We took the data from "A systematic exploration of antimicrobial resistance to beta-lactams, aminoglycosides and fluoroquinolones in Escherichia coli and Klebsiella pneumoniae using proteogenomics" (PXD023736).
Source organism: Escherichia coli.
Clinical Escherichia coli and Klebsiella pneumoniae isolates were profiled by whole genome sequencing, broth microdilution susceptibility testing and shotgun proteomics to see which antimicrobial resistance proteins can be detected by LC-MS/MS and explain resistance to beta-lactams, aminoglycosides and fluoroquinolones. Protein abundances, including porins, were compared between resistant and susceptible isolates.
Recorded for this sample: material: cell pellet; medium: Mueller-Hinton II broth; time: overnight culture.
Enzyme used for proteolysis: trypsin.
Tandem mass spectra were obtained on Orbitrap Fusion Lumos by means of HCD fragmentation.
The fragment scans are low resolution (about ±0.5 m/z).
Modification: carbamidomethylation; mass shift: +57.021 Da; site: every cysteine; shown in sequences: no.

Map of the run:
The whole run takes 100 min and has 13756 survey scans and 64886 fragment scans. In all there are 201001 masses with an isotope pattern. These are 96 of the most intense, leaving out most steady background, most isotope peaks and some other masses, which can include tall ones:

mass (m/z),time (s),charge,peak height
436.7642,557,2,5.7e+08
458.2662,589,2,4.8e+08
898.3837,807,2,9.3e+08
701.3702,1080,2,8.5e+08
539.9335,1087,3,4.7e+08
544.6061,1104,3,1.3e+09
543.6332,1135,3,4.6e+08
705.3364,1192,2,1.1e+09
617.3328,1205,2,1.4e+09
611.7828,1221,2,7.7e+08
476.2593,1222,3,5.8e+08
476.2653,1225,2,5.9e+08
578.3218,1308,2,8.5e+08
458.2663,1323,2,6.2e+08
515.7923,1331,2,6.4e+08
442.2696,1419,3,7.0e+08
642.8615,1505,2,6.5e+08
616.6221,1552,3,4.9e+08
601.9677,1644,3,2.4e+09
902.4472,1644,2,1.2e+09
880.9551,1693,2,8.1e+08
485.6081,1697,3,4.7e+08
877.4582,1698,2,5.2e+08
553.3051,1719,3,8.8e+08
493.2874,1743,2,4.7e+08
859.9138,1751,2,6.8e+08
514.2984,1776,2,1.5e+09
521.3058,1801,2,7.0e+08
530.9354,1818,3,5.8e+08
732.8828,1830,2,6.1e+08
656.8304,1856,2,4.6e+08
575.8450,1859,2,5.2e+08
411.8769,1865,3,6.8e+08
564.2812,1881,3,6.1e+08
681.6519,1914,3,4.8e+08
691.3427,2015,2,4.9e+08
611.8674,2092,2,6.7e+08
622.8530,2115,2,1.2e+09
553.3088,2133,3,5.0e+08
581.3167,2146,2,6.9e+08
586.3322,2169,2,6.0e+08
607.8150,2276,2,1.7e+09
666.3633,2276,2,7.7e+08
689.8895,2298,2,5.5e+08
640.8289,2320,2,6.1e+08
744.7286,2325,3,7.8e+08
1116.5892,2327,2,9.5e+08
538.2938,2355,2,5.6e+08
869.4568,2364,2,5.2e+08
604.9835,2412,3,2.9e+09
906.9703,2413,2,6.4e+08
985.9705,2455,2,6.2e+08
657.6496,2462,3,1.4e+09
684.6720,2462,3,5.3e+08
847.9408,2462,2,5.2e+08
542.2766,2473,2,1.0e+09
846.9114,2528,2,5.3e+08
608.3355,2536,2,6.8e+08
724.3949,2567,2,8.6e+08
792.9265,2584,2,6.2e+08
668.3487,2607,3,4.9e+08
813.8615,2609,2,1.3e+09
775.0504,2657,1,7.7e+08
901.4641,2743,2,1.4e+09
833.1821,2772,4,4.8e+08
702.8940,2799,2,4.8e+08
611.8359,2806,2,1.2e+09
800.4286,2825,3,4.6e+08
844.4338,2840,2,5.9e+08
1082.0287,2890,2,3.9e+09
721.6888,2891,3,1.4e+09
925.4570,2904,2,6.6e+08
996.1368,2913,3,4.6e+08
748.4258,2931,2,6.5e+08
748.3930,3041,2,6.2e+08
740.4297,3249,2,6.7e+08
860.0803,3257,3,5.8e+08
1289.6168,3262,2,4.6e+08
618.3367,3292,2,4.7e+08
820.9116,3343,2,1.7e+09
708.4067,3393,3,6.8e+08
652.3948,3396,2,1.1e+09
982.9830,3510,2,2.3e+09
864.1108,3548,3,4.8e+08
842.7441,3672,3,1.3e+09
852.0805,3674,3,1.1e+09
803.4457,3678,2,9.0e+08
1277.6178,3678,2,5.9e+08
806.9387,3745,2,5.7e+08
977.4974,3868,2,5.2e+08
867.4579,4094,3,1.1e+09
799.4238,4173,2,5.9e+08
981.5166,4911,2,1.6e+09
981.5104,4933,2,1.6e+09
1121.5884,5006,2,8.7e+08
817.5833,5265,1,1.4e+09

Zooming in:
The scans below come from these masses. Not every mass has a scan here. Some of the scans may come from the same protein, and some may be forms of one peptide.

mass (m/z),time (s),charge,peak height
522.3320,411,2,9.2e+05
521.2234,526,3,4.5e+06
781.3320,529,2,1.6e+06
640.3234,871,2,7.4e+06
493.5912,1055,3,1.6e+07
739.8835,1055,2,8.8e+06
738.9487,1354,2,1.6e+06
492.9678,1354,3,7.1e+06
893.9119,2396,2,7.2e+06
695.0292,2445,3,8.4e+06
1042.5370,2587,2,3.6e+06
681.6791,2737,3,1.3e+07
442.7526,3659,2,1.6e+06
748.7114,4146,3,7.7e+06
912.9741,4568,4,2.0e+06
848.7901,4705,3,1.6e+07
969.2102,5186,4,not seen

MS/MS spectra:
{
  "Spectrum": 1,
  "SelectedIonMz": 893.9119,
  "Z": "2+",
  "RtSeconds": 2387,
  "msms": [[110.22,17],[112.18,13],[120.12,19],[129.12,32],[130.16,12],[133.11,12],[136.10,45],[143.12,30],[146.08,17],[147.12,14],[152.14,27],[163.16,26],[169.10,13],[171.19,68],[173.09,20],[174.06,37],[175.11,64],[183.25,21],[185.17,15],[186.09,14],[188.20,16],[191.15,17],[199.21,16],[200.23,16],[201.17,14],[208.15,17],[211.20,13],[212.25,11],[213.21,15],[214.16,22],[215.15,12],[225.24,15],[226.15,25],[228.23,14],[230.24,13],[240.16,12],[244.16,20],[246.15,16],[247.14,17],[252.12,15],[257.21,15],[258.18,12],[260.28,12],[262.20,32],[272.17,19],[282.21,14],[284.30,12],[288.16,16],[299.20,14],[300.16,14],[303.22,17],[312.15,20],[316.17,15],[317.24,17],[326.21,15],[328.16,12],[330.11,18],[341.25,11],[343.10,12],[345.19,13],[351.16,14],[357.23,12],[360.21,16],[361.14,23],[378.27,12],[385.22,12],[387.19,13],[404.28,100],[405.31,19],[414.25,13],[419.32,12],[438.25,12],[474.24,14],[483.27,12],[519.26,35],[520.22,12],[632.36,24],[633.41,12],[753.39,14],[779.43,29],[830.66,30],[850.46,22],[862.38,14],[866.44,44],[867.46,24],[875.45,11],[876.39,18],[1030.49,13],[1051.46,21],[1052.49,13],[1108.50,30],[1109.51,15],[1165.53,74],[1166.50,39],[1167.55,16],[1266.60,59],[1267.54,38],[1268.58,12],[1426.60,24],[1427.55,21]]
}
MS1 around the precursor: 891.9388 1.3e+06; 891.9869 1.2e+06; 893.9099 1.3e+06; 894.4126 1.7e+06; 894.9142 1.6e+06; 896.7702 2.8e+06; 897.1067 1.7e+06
ID: VAW(+3.99)CTGGGQSFIDSAAR
Confidence in the match: highly likely
Fragment annotation:
ion	m/z
y1 +R	175.11
y2 +A	246.15
y3 +A	317.24
y4 +S	404.28
y5 +D	519.26
y6 +I	632.36
y7 +F	779.43
y8 +S	866.44
y10 +GQ	1051.46
y11 +G	1108.50
y12 +G	1165.53
y13 +T	1266.60
y14 +C	1426.60
b2 +VA	171.19
b3 +W(+3.99)	361.14
y3-H2O	299.20
y4-NH3	387.19
b3-H2O	343.10
a2	143.12
immonium F	120.12
y4 isotope	405.31
y5 isotope	520.22
y6 isotope	633.41
y8 isotope	867.46
y10 isotope	1052.49
y11 isotope	1109.51
y12 isotope	1166.50
y13 isotope	1267.54
y14 isotope	1427.55

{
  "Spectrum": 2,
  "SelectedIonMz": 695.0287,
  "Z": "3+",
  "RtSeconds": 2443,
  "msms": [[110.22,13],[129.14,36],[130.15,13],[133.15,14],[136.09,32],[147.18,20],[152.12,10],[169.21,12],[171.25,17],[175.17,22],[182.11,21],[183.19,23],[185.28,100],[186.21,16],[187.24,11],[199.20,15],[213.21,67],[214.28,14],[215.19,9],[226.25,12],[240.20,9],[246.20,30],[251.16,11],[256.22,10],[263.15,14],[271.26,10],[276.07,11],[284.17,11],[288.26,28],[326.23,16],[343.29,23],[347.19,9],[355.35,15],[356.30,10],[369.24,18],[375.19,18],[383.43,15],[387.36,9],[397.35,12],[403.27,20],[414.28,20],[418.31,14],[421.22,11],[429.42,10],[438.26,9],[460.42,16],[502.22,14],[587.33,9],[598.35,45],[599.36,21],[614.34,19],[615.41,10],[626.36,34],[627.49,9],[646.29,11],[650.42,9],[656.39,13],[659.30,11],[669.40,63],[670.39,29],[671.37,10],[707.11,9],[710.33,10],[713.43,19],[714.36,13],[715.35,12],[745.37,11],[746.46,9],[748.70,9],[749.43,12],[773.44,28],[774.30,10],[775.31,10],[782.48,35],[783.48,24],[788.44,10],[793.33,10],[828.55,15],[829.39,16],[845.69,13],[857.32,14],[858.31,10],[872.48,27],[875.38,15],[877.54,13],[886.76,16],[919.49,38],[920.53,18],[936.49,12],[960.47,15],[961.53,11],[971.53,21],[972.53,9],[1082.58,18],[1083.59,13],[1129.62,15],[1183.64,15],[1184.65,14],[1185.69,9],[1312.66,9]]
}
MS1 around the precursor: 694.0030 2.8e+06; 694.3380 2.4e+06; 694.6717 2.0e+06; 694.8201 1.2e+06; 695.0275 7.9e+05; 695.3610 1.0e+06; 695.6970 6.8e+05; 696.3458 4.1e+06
ID: IVVDCANGATYHIAPNVLR
Confidence in the match: almost certain
Fragment annotation:
ion	m/z
y1 +R	175.17
y2 +L	288.26
y3 +V	387.36
y5 +PN	598.35
y6 +A	669.40
y7 +I	782.48
y8 +H	919.49
y8^2	460.42
y9 +Y	1082.58
y10 +T	1183.64
y12^2 +GA	656.39
y13^2 +N	713.43
y16^2 +DCA	886.76
b2 +IV	213.21
b5 +VDC	587.33
b8 +ANG	829.39
y3-H2O	369.24
a2	185.28
a3	284.17
immonium H	110.22
immonium Y	136.09
y5 isotope	599.36
y6 isotope	670.39
y8 isotope	920.53
y9 isotope	1083.59

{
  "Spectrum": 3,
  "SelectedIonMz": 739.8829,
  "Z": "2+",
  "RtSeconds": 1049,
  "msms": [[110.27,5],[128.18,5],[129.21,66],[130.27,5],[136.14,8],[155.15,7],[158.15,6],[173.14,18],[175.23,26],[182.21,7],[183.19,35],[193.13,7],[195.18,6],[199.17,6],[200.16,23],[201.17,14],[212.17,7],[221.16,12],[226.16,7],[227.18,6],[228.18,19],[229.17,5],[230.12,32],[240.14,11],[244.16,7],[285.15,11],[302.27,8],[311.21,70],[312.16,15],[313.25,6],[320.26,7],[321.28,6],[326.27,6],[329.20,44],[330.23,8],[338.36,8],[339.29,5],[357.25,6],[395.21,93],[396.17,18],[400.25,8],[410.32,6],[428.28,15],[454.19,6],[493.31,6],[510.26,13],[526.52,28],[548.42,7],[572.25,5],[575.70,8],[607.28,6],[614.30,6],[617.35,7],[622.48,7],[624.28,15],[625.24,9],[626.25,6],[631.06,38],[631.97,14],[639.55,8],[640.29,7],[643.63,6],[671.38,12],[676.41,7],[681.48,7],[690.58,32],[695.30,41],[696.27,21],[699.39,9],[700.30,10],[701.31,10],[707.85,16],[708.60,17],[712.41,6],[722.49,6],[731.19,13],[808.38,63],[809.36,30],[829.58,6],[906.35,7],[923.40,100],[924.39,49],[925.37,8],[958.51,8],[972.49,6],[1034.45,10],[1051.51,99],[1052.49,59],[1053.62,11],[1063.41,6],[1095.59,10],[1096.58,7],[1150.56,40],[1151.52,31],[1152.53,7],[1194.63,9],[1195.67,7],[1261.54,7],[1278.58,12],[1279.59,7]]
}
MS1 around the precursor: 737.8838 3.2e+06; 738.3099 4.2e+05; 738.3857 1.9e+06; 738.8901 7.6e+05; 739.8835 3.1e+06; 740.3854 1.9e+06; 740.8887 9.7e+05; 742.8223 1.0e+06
ID: VTQVKDLANDGYR
Confidence in the match: almost certain
Fragment annotation:
ion	m/z
y1 +R	175.23
y3 +GY	395.21
y4 +D	510.26
y5 +N	624.28
y6 +A	695.30
y7 +L	808.38
y8 +D	923.40
y9 +K	1051.51
y9^2	526.52
y10 +V	1150.56
y10^2	575.70
y11 +Q	1278.58
y12^2 +T	690.58
b3 +VTQ	329.20
b4 +V	428.28
b6 +KD	671.38
y1-NH3	158.15
y2-H2O	320.26
y5-NH3	607.28
y8-NH3	906.35
y9-NH3	1034.45
y11-NH3	1261.54
b2-H2O	183.19
b3-H2O	311.21
b4-H2O	410.32
a2	173.14
a4	400.25
p-H2O^2	731.19
immonium Y	136.14
y3 isotope	396.17
y6 isotope	696.27
y7 isotope	809.36
y8 isotope	924.39
y9 isotope	1052.49
y10 isotope	1151.52
y11 isotope	1279.59

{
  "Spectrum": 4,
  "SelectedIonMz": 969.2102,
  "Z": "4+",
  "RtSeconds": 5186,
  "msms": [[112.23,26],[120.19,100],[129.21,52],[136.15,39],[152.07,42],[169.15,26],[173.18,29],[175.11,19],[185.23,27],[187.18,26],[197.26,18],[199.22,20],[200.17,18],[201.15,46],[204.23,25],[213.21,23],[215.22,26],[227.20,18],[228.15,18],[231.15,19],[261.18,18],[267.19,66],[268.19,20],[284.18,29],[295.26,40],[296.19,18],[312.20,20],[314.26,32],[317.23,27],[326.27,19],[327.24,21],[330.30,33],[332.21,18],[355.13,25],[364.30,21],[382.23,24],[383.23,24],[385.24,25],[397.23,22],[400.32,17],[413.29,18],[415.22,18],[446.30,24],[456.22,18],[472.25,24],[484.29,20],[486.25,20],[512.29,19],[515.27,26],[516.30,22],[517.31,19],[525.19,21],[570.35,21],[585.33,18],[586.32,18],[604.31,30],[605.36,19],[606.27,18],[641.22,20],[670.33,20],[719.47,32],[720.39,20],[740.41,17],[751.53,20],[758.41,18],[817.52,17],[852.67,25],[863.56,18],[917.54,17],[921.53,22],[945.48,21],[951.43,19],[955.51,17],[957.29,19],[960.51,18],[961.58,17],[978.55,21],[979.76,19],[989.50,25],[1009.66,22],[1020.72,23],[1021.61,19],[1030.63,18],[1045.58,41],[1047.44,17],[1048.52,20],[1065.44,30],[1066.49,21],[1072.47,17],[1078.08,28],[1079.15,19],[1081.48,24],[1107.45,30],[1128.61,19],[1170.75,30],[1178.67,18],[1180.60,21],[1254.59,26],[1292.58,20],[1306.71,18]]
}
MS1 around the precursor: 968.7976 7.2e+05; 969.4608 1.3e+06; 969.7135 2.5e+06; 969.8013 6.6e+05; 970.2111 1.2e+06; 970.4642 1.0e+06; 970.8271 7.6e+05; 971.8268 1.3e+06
ID: FFSIDGTKLPDAVEEAIEAEM(+15.99)EKEISCVDSAELGK
Confidence in the match: highly likely
Fragment annotation:
ion	m/z
y2 +GK	204.23
y3 +L	317.23
y4 +E	446.30
y6 +SA	604.31
y7 +D	719.47
y9 +CV	978.55
y10 +S	1065.44
y11 +I	1178.67
b2 +FF	295.26
b3 +S	382.23
b9	1009.66
b12 +PDA	1292.58
b17^2	917.54
y1-H2O	129.21
y6-H2O	586.32
y10-H2O	1047.44
y10-NH3	1048.52
a2	267.19
immonium F	120.19
y10 isotope	1066.49

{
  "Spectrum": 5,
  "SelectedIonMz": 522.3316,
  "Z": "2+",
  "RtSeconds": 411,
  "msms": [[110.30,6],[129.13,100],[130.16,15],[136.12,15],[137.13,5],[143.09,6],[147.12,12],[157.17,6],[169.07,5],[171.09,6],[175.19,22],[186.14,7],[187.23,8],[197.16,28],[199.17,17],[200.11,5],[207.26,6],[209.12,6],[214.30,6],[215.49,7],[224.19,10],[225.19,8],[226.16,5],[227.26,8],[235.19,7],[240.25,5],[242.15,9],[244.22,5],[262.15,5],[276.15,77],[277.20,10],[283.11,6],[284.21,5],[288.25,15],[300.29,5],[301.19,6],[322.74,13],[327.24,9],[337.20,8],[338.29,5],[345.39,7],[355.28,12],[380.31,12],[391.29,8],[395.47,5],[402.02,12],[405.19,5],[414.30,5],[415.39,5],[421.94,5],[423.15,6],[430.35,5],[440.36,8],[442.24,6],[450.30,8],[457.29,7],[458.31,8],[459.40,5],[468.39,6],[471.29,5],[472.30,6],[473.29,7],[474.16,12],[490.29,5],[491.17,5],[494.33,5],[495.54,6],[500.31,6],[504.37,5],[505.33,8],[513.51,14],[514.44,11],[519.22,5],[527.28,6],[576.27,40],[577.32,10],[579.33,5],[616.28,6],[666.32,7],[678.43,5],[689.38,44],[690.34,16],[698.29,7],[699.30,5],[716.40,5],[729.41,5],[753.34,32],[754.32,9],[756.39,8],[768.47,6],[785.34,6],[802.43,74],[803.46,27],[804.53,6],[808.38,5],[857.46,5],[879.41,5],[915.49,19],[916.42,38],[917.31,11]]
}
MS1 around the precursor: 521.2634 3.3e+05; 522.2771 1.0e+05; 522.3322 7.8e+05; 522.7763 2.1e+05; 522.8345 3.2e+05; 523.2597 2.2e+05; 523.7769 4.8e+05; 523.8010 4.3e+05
ID: KIIIGKDTR
Confidence in the match: almost certain
Fragment annotation:
ion	m/z
y1 +R	175.19
y2 +T	276.15
y3 +D	391.29
y4 +K	519.22
y5 +G	576.27
y6 +I	689.38
y7 +I	802.43
y7^2	402.02
y8 +I	915.49
y8^2	458.31
b2 +KI	242.15
b3 +I	355.28
b4 +I	468.39
b7 +GKD	768.47
b2-H2O	224.19
b3-H2O	337.20
b4-H2O	450.30
a3	327.24
a4	440.36
p-H2O^2	513.51
y5 isotope	577.32
y6 isotope	690.34
y7 isotope	803.46

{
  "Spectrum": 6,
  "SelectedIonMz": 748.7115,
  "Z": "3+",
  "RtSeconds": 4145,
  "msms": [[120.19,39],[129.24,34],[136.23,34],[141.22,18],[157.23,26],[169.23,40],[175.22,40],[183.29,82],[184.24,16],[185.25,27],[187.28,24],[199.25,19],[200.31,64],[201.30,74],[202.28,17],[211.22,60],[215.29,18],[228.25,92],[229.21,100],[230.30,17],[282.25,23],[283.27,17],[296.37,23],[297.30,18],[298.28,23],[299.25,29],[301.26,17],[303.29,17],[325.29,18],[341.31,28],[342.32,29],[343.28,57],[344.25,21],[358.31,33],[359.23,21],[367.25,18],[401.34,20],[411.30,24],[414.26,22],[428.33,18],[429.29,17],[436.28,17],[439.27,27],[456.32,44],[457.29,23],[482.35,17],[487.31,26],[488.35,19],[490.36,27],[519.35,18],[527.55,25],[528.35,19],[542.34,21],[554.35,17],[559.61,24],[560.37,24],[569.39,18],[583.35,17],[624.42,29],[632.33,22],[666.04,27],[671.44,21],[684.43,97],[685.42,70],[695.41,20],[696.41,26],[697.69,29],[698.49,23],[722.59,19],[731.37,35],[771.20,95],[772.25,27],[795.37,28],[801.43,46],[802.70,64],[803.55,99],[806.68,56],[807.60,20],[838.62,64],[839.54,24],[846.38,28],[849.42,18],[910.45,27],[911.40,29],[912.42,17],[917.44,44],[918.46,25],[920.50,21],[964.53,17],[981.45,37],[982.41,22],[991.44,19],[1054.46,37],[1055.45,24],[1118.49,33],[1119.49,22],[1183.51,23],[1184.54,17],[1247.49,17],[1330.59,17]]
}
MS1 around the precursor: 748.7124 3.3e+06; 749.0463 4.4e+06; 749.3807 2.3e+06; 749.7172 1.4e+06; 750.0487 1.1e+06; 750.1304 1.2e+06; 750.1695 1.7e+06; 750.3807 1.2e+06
ID: IDINIAPLFEHADVLM(+15.99)CTR
Confidence in the match: almost certain
Fragment annotation:
ion	m/z
y1 +R	175.22
y3 +CT	436.28
y4 +M(+15.99)	583.35
y5 +L	696.41
y6 +V	795.37
y7 +D	910.45
y8 +A	981.45
y9 +H	1118.49
y10 +E	1247.49
y10^2	624.42
y13^2 +PLF	802.70
y14^2 +A	838.62
b2 +ID	229.21
b3 +I	342.32
b4 +N	456.32
b5 +I	569.39
b11^2	632.33
y1-H2O	157.23
y8-NH3	964.53
b2-H2O	211.22
b4-NH3	439.27
a2	201.30
y14^3 or y9^2	559.61
immonium F	120.19
y8 isotope	982.41
y9 isotope	1119.49

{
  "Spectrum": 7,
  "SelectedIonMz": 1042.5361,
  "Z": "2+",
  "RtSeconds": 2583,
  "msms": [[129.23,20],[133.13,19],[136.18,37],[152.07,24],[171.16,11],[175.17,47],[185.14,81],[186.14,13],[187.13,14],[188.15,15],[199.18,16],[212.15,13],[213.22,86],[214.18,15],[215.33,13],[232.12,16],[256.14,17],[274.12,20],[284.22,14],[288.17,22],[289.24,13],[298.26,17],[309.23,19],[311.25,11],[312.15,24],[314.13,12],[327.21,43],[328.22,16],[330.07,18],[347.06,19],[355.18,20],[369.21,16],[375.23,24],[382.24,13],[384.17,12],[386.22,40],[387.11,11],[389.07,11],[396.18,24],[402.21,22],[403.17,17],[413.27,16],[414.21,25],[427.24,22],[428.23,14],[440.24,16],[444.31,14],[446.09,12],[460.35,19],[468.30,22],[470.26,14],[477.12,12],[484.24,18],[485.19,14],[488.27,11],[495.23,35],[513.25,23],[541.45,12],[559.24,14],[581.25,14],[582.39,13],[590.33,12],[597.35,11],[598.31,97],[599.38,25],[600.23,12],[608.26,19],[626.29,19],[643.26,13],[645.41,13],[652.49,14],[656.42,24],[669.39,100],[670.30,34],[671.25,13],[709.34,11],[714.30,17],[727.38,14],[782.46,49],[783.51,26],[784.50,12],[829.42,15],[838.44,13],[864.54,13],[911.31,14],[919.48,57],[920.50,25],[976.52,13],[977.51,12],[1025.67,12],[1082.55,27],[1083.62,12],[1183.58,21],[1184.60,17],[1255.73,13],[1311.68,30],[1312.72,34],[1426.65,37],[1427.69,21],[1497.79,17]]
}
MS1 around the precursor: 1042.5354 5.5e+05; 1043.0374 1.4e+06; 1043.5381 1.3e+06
Relative to scan 2, this peptide measures about 0.99 Da heavier. The peaks in common include that scan's y2, y5, y6, y7, y8, y9, y10 and y12^2.
ID: IVVDCAN(+0.98)GATYHIAPNVLR
Confidence in the match: highly likely
Fragment annotation:
ion	m/z
y1 +R	175.17
y2 +L	288.17
y5 +PNV	598.31
y6 +A	669.39
y7 +I	782.46
y8 +H	919.48
y9 +Y	1082.55
y10 +T	1183.58
y12 +GA	1311.68
y12^2	656.42
y13 +N(+0.98)	1426.65
y14 +A	1497.79
y15^2 +C	829.42
b2 +IV	213.22
b3 +V	312.15
b4 +D	427.24
y3-H2O	369.21
y4-NH3	484.24
a2	185.14
a3	284.22
a5	559.24
immonium Y	136.18
y5 isotope	599.38
y6 isotope	670.30
y7 isotope	783.51
y8 isotope	920.50
y9 isotope	1083.62
y10 isotope	1184.60
y13 isotope	1427.69

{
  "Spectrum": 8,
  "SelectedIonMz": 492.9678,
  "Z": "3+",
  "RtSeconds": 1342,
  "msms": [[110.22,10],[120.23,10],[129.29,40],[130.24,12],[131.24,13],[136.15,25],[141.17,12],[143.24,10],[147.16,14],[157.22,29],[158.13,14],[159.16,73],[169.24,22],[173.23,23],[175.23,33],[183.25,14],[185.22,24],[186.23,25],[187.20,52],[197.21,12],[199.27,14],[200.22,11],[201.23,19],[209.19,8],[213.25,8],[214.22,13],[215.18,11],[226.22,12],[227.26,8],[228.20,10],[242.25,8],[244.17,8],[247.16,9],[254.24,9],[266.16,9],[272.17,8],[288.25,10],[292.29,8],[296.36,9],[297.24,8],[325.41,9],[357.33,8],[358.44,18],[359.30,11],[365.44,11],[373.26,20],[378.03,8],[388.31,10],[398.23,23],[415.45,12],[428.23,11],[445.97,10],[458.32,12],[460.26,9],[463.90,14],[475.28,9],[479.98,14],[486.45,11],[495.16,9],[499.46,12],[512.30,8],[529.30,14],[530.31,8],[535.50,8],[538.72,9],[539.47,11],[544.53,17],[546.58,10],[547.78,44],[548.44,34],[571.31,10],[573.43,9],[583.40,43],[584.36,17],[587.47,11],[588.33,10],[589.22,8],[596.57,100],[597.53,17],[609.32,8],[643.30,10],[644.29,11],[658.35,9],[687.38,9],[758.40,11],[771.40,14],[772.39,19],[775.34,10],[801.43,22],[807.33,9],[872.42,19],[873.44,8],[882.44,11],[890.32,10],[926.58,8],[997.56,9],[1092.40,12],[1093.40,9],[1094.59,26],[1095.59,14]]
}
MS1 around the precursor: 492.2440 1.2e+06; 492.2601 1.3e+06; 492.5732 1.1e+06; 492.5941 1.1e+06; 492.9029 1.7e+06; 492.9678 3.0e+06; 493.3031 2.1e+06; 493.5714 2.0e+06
ID: SVVPPATNKPVVLR
Confidence in the match: almost certain
Fragment annotation:
ion	m/z
y1 +R	175.23
y2 +L	288.25
y4 +VV	486.45
y4^2	244.17
y5 +P	583.40
y5^2	292.29
y8 +TNK	926.58
y8^2	463.90
y9 +A	997.56
y9^2	499.46
y10 +P	1094.59
y10^2	547.78
y11^2 +P	596.57
b2 +SV	187.20
a2	159.16
y5 isotope	584.36
y10 isotope	1095.59

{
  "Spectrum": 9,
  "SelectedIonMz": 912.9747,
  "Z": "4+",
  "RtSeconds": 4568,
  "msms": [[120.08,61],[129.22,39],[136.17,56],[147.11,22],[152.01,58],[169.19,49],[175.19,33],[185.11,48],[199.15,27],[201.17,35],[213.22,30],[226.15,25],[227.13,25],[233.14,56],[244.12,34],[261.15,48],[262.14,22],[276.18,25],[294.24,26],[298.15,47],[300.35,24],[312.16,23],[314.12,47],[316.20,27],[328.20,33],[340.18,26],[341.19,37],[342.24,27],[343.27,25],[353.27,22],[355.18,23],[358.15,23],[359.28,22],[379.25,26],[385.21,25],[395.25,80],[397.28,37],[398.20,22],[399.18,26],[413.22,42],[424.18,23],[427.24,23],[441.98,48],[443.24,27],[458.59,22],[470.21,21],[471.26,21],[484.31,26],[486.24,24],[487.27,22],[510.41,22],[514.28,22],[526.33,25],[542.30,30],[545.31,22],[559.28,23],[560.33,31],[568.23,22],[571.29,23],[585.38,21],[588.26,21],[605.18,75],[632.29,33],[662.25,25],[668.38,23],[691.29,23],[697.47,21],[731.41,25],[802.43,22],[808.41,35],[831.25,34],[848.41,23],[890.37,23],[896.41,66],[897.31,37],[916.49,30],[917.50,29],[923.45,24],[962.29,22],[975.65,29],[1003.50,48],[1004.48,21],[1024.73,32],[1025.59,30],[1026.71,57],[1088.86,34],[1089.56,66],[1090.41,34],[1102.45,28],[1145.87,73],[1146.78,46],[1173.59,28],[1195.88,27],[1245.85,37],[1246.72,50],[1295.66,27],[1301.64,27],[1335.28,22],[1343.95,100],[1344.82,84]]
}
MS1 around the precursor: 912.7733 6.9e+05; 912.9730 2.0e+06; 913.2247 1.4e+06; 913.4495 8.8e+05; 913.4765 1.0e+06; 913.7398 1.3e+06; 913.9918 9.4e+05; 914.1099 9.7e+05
Compared with scan 3, this peptide measures about 2170.12 Da heavier. Shared peaks include that scan's y1, y3, y4, y7, y8 and y9^2.
ID: IFTEDGVSIPVTVIEVEAN(+0.98)RVTQVKDLANDGYR
Confidence in the match: about even
Next best: IFTEDGVSIPVTVIEVEANRVTQ(+0.98)VKDLANDGYR - about even
The doubt is over which residue is modified.
Fragment annotation (top candidate):
ion	m/z
y1 +R	175.19
y3 +GY	395.25
y4 +D	510.41
y7 +LAN	808.41
y8 +D	923.45
y9^2 +K	526.33
y17^2	975.65
y19^2 +EV	1089.56
y20^2 +I	1145.87
y21^2 +V	1195.88
y23^2 +VT	1295.66
b2 +IF	261.15
b9	962.29
b5-H2O	588.26
a2	233.14
immonium F	120.08
immonium Y	136.17

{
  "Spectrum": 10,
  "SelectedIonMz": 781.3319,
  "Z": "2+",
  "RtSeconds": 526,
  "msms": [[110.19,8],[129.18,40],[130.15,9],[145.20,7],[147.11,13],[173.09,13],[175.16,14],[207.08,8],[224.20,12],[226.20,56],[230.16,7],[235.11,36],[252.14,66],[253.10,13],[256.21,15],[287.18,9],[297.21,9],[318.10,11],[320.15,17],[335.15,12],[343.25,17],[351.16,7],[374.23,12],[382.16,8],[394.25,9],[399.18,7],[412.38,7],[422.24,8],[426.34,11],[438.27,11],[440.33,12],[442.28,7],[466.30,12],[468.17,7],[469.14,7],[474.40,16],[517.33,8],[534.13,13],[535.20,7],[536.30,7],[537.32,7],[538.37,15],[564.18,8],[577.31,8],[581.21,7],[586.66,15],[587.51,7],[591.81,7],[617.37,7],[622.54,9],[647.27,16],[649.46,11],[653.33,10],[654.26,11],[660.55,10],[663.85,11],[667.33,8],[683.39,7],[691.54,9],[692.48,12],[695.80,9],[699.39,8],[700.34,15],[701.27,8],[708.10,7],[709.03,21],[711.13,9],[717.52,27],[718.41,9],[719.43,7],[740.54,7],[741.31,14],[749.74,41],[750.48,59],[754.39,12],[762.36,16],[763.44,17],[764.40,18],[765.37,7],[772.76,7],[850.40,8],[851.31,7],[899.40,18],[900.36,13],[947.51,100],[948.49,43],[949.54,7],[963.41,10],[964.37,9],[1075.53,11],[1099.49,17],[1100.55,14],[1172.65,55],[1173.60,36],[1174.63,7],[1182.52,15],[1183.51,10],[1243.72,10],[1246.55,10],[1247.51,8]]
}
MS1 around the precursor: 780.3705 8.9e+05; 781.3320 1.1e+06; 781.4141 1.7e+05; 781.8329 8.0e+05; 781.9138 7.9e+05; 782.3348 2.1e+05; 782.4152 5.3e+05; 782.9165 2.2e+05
ID: NHM(+15.99)SLHDLCSGM(+15.99)K
Confidence in the match: almost certain
Fragment annotation:
ion	m/z
y1 +K	147.11
y3 +GM(+15.99)	351.16
y4 +S	438.27
y6 +LC	711.13
y8 +HD	963.41
b2 +NH	252.14
b3 +M(+15.99)	399.18
y1-H2O	129.18
b2-NH3	235.11
b3-NH3	382.16
b4-H2O	468.17
a2	224.20
immonium H	110.19

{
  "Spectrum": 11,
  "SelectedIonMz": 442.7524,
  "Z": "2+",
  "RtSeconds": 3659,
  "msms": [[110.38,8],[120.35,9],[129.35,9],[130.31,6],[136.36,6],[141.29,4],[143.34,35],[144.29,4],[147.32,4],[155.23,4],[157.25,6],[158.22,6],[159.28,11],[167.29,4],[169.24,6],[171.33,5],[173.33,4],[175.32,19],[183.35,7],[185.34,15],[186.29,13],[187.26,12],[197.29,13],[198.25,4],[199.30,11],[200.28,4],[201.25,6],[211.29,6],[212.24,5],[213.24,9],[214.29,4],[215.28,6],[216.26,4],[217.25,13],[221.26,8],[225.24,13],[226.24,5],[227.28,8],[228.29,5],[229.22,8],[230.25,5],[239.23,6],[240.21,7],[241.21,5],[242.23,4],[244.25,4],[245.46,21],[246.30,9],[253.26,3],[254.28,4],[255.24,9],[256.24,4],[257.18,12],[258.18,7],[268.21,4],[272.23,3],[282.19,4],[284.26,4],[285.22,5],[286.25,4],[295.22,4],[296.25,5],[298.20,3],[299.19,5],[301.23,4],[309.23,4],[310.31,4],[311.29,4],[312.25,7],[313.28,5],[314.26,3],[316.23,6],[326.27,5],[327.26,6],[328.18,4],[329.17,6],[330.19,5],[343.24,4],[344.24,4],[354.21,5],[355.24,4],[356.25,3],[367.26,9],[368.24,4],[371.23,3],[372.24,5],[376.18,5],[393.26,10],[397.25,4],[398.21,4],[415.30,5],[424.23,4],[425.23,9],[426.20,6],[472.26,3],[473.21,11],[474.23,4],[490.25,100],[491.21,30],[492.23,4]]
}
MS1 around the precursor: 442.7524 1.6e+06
ID: (-17.03)-QLGIPFAR
Confidence in the match: almost certain
Fragment annotation:
ion	m/z
y1 +R	175.32
y3 +FA	393.26
y4 +P	490.25
b2 +(-17.03)-QL	225.24
b3 +G	282.19
y2-NH3	229.22
a2	197.29
immonium F	120.35
y4 isotope	491.21

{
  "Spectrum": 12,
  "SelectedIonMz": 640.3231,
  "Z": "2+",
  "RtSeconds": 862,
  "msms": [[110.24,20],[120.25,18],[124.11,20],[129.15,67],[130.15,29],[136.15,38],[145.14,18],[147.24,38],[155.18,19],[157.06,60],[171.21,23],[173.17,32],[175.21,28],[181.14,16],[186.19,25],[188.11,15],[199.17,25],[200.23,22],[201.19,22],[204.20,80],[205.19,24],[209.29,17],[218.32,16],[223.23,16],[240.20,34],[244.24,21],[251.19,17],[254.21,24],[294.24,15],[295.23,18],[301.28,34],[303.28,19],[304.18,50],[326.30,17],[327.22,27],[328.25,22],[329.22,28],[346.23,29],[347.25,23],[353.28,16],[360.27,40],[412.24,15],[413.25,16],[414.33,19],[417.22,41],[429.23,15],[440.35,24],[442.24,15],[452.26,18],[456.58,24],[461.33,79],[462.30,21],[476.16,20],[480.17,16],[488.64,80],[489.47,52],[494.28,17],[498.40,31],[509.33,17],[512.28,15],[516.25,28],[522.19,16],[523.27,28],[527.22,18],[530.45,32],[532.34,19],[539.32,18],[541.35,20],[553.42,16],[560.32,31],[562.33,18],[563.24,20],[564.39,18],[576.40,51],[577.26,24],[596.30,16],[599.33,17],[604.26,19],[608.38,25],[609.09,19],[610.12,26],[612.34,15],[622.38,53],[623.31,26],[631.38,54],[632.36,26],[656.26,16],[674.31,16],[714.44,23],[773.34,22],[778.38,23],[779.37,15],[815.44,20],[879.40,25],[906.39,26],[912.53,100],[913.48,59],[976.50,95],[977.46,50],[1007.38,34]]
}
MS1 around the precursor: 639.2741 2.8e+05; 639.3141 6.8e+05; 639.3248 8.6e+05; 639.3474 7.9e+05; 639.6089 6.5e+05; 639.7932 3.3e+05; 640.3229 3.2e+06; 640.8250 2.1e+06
ID: VGM(+15.99)PTM(+15.99)AVTGVGK
Confidence in the match: almost certain
Fragment annotation:
ion	m/z
y1 +K	147.24
y2 +G	204.20
y3 +V	303.28
y4 +G	360.27
y5 +T	461.33
y6 +V	560.32
y8 +M(+15.99)A	778.38
y9 +T	879.40
y9^2	440.35
y10 +P	976.50
y11^2 +M(+15.99)	562.33
b2 +VG	157.06
b3 +M(+15.99)	304.18
y2-H2O	186.19
a2	129.15
y5 isotope	462.30

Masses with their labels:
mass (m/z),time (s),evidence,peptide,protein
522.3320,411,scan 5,KIIIGKDTR,glmM
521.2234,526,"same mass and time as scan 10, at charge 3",NHM(+15.99)SLHDLCSGM(+15.99)K,glmM
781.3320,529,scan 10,NHM(+15.99)SLHDLCSGM(+15.99)K,glmM
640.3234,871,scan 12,VGM(+15.99)PTM(+15.99)AVTGVGK,lsrF
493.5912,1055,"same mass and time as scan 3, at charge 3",VTQVKDLANDGYR,rplC
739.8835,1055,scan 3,VTQVKDLANDGYR,rplC
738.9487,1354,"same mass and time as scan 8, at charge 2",SVVPPATNKPVVLR,lsrF
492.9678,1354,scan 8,SVVPPATNKPVVLR,lsrF
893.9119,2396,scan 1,VAW(+3.99)CTGGGQSFIDSAAR,ybgI
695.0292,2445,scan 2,IVVDCANGATYHIAPNVLR,glmM
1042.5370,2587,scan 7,IVVDCAN(+0.98)GATYHIAPNVLR,glmM
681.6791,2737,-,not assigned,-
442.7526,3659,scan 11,(-17.03)-QLGIPFAR,glmM
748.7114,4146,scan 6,IDINIAPLFEHADVLM(+15.99)CTR,lsrF
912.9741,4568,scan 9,IFTEDGVSIPVTVIEVEAN(+0.98)RVTQVKDLANDGYR (site uncertain),rplC
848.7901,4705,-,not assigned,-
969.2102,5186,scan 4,FFSIDGTKLPDAVEEAIEAEM(+15.99)EKEISCVDSAELGK,glmM

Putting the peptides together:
- Scans 2, 4, 5, 7, 10 and 11: 5 peptides of Phosphoglucosamine mutase (glmM, Q8X9L2). These scans cover residues 44-52, 113-147, 177-195, 296-303 and 355-367 of its 445 residues.
- Scans 3 and 9: 2 peptides of Large ribosomal subunit protein uL3 (rplC, P60440). These scans cover residues 14-46 of its 209 residues.
- Scans 6, 8 and 12: 3 peptides of 3-hydroxy-5-phosphonooxypentane-2,4-dione thiolase (lsrF, Q8XAZ1). These scans cover residues 71-89, 94-107 and 166-178 of its 291 residues.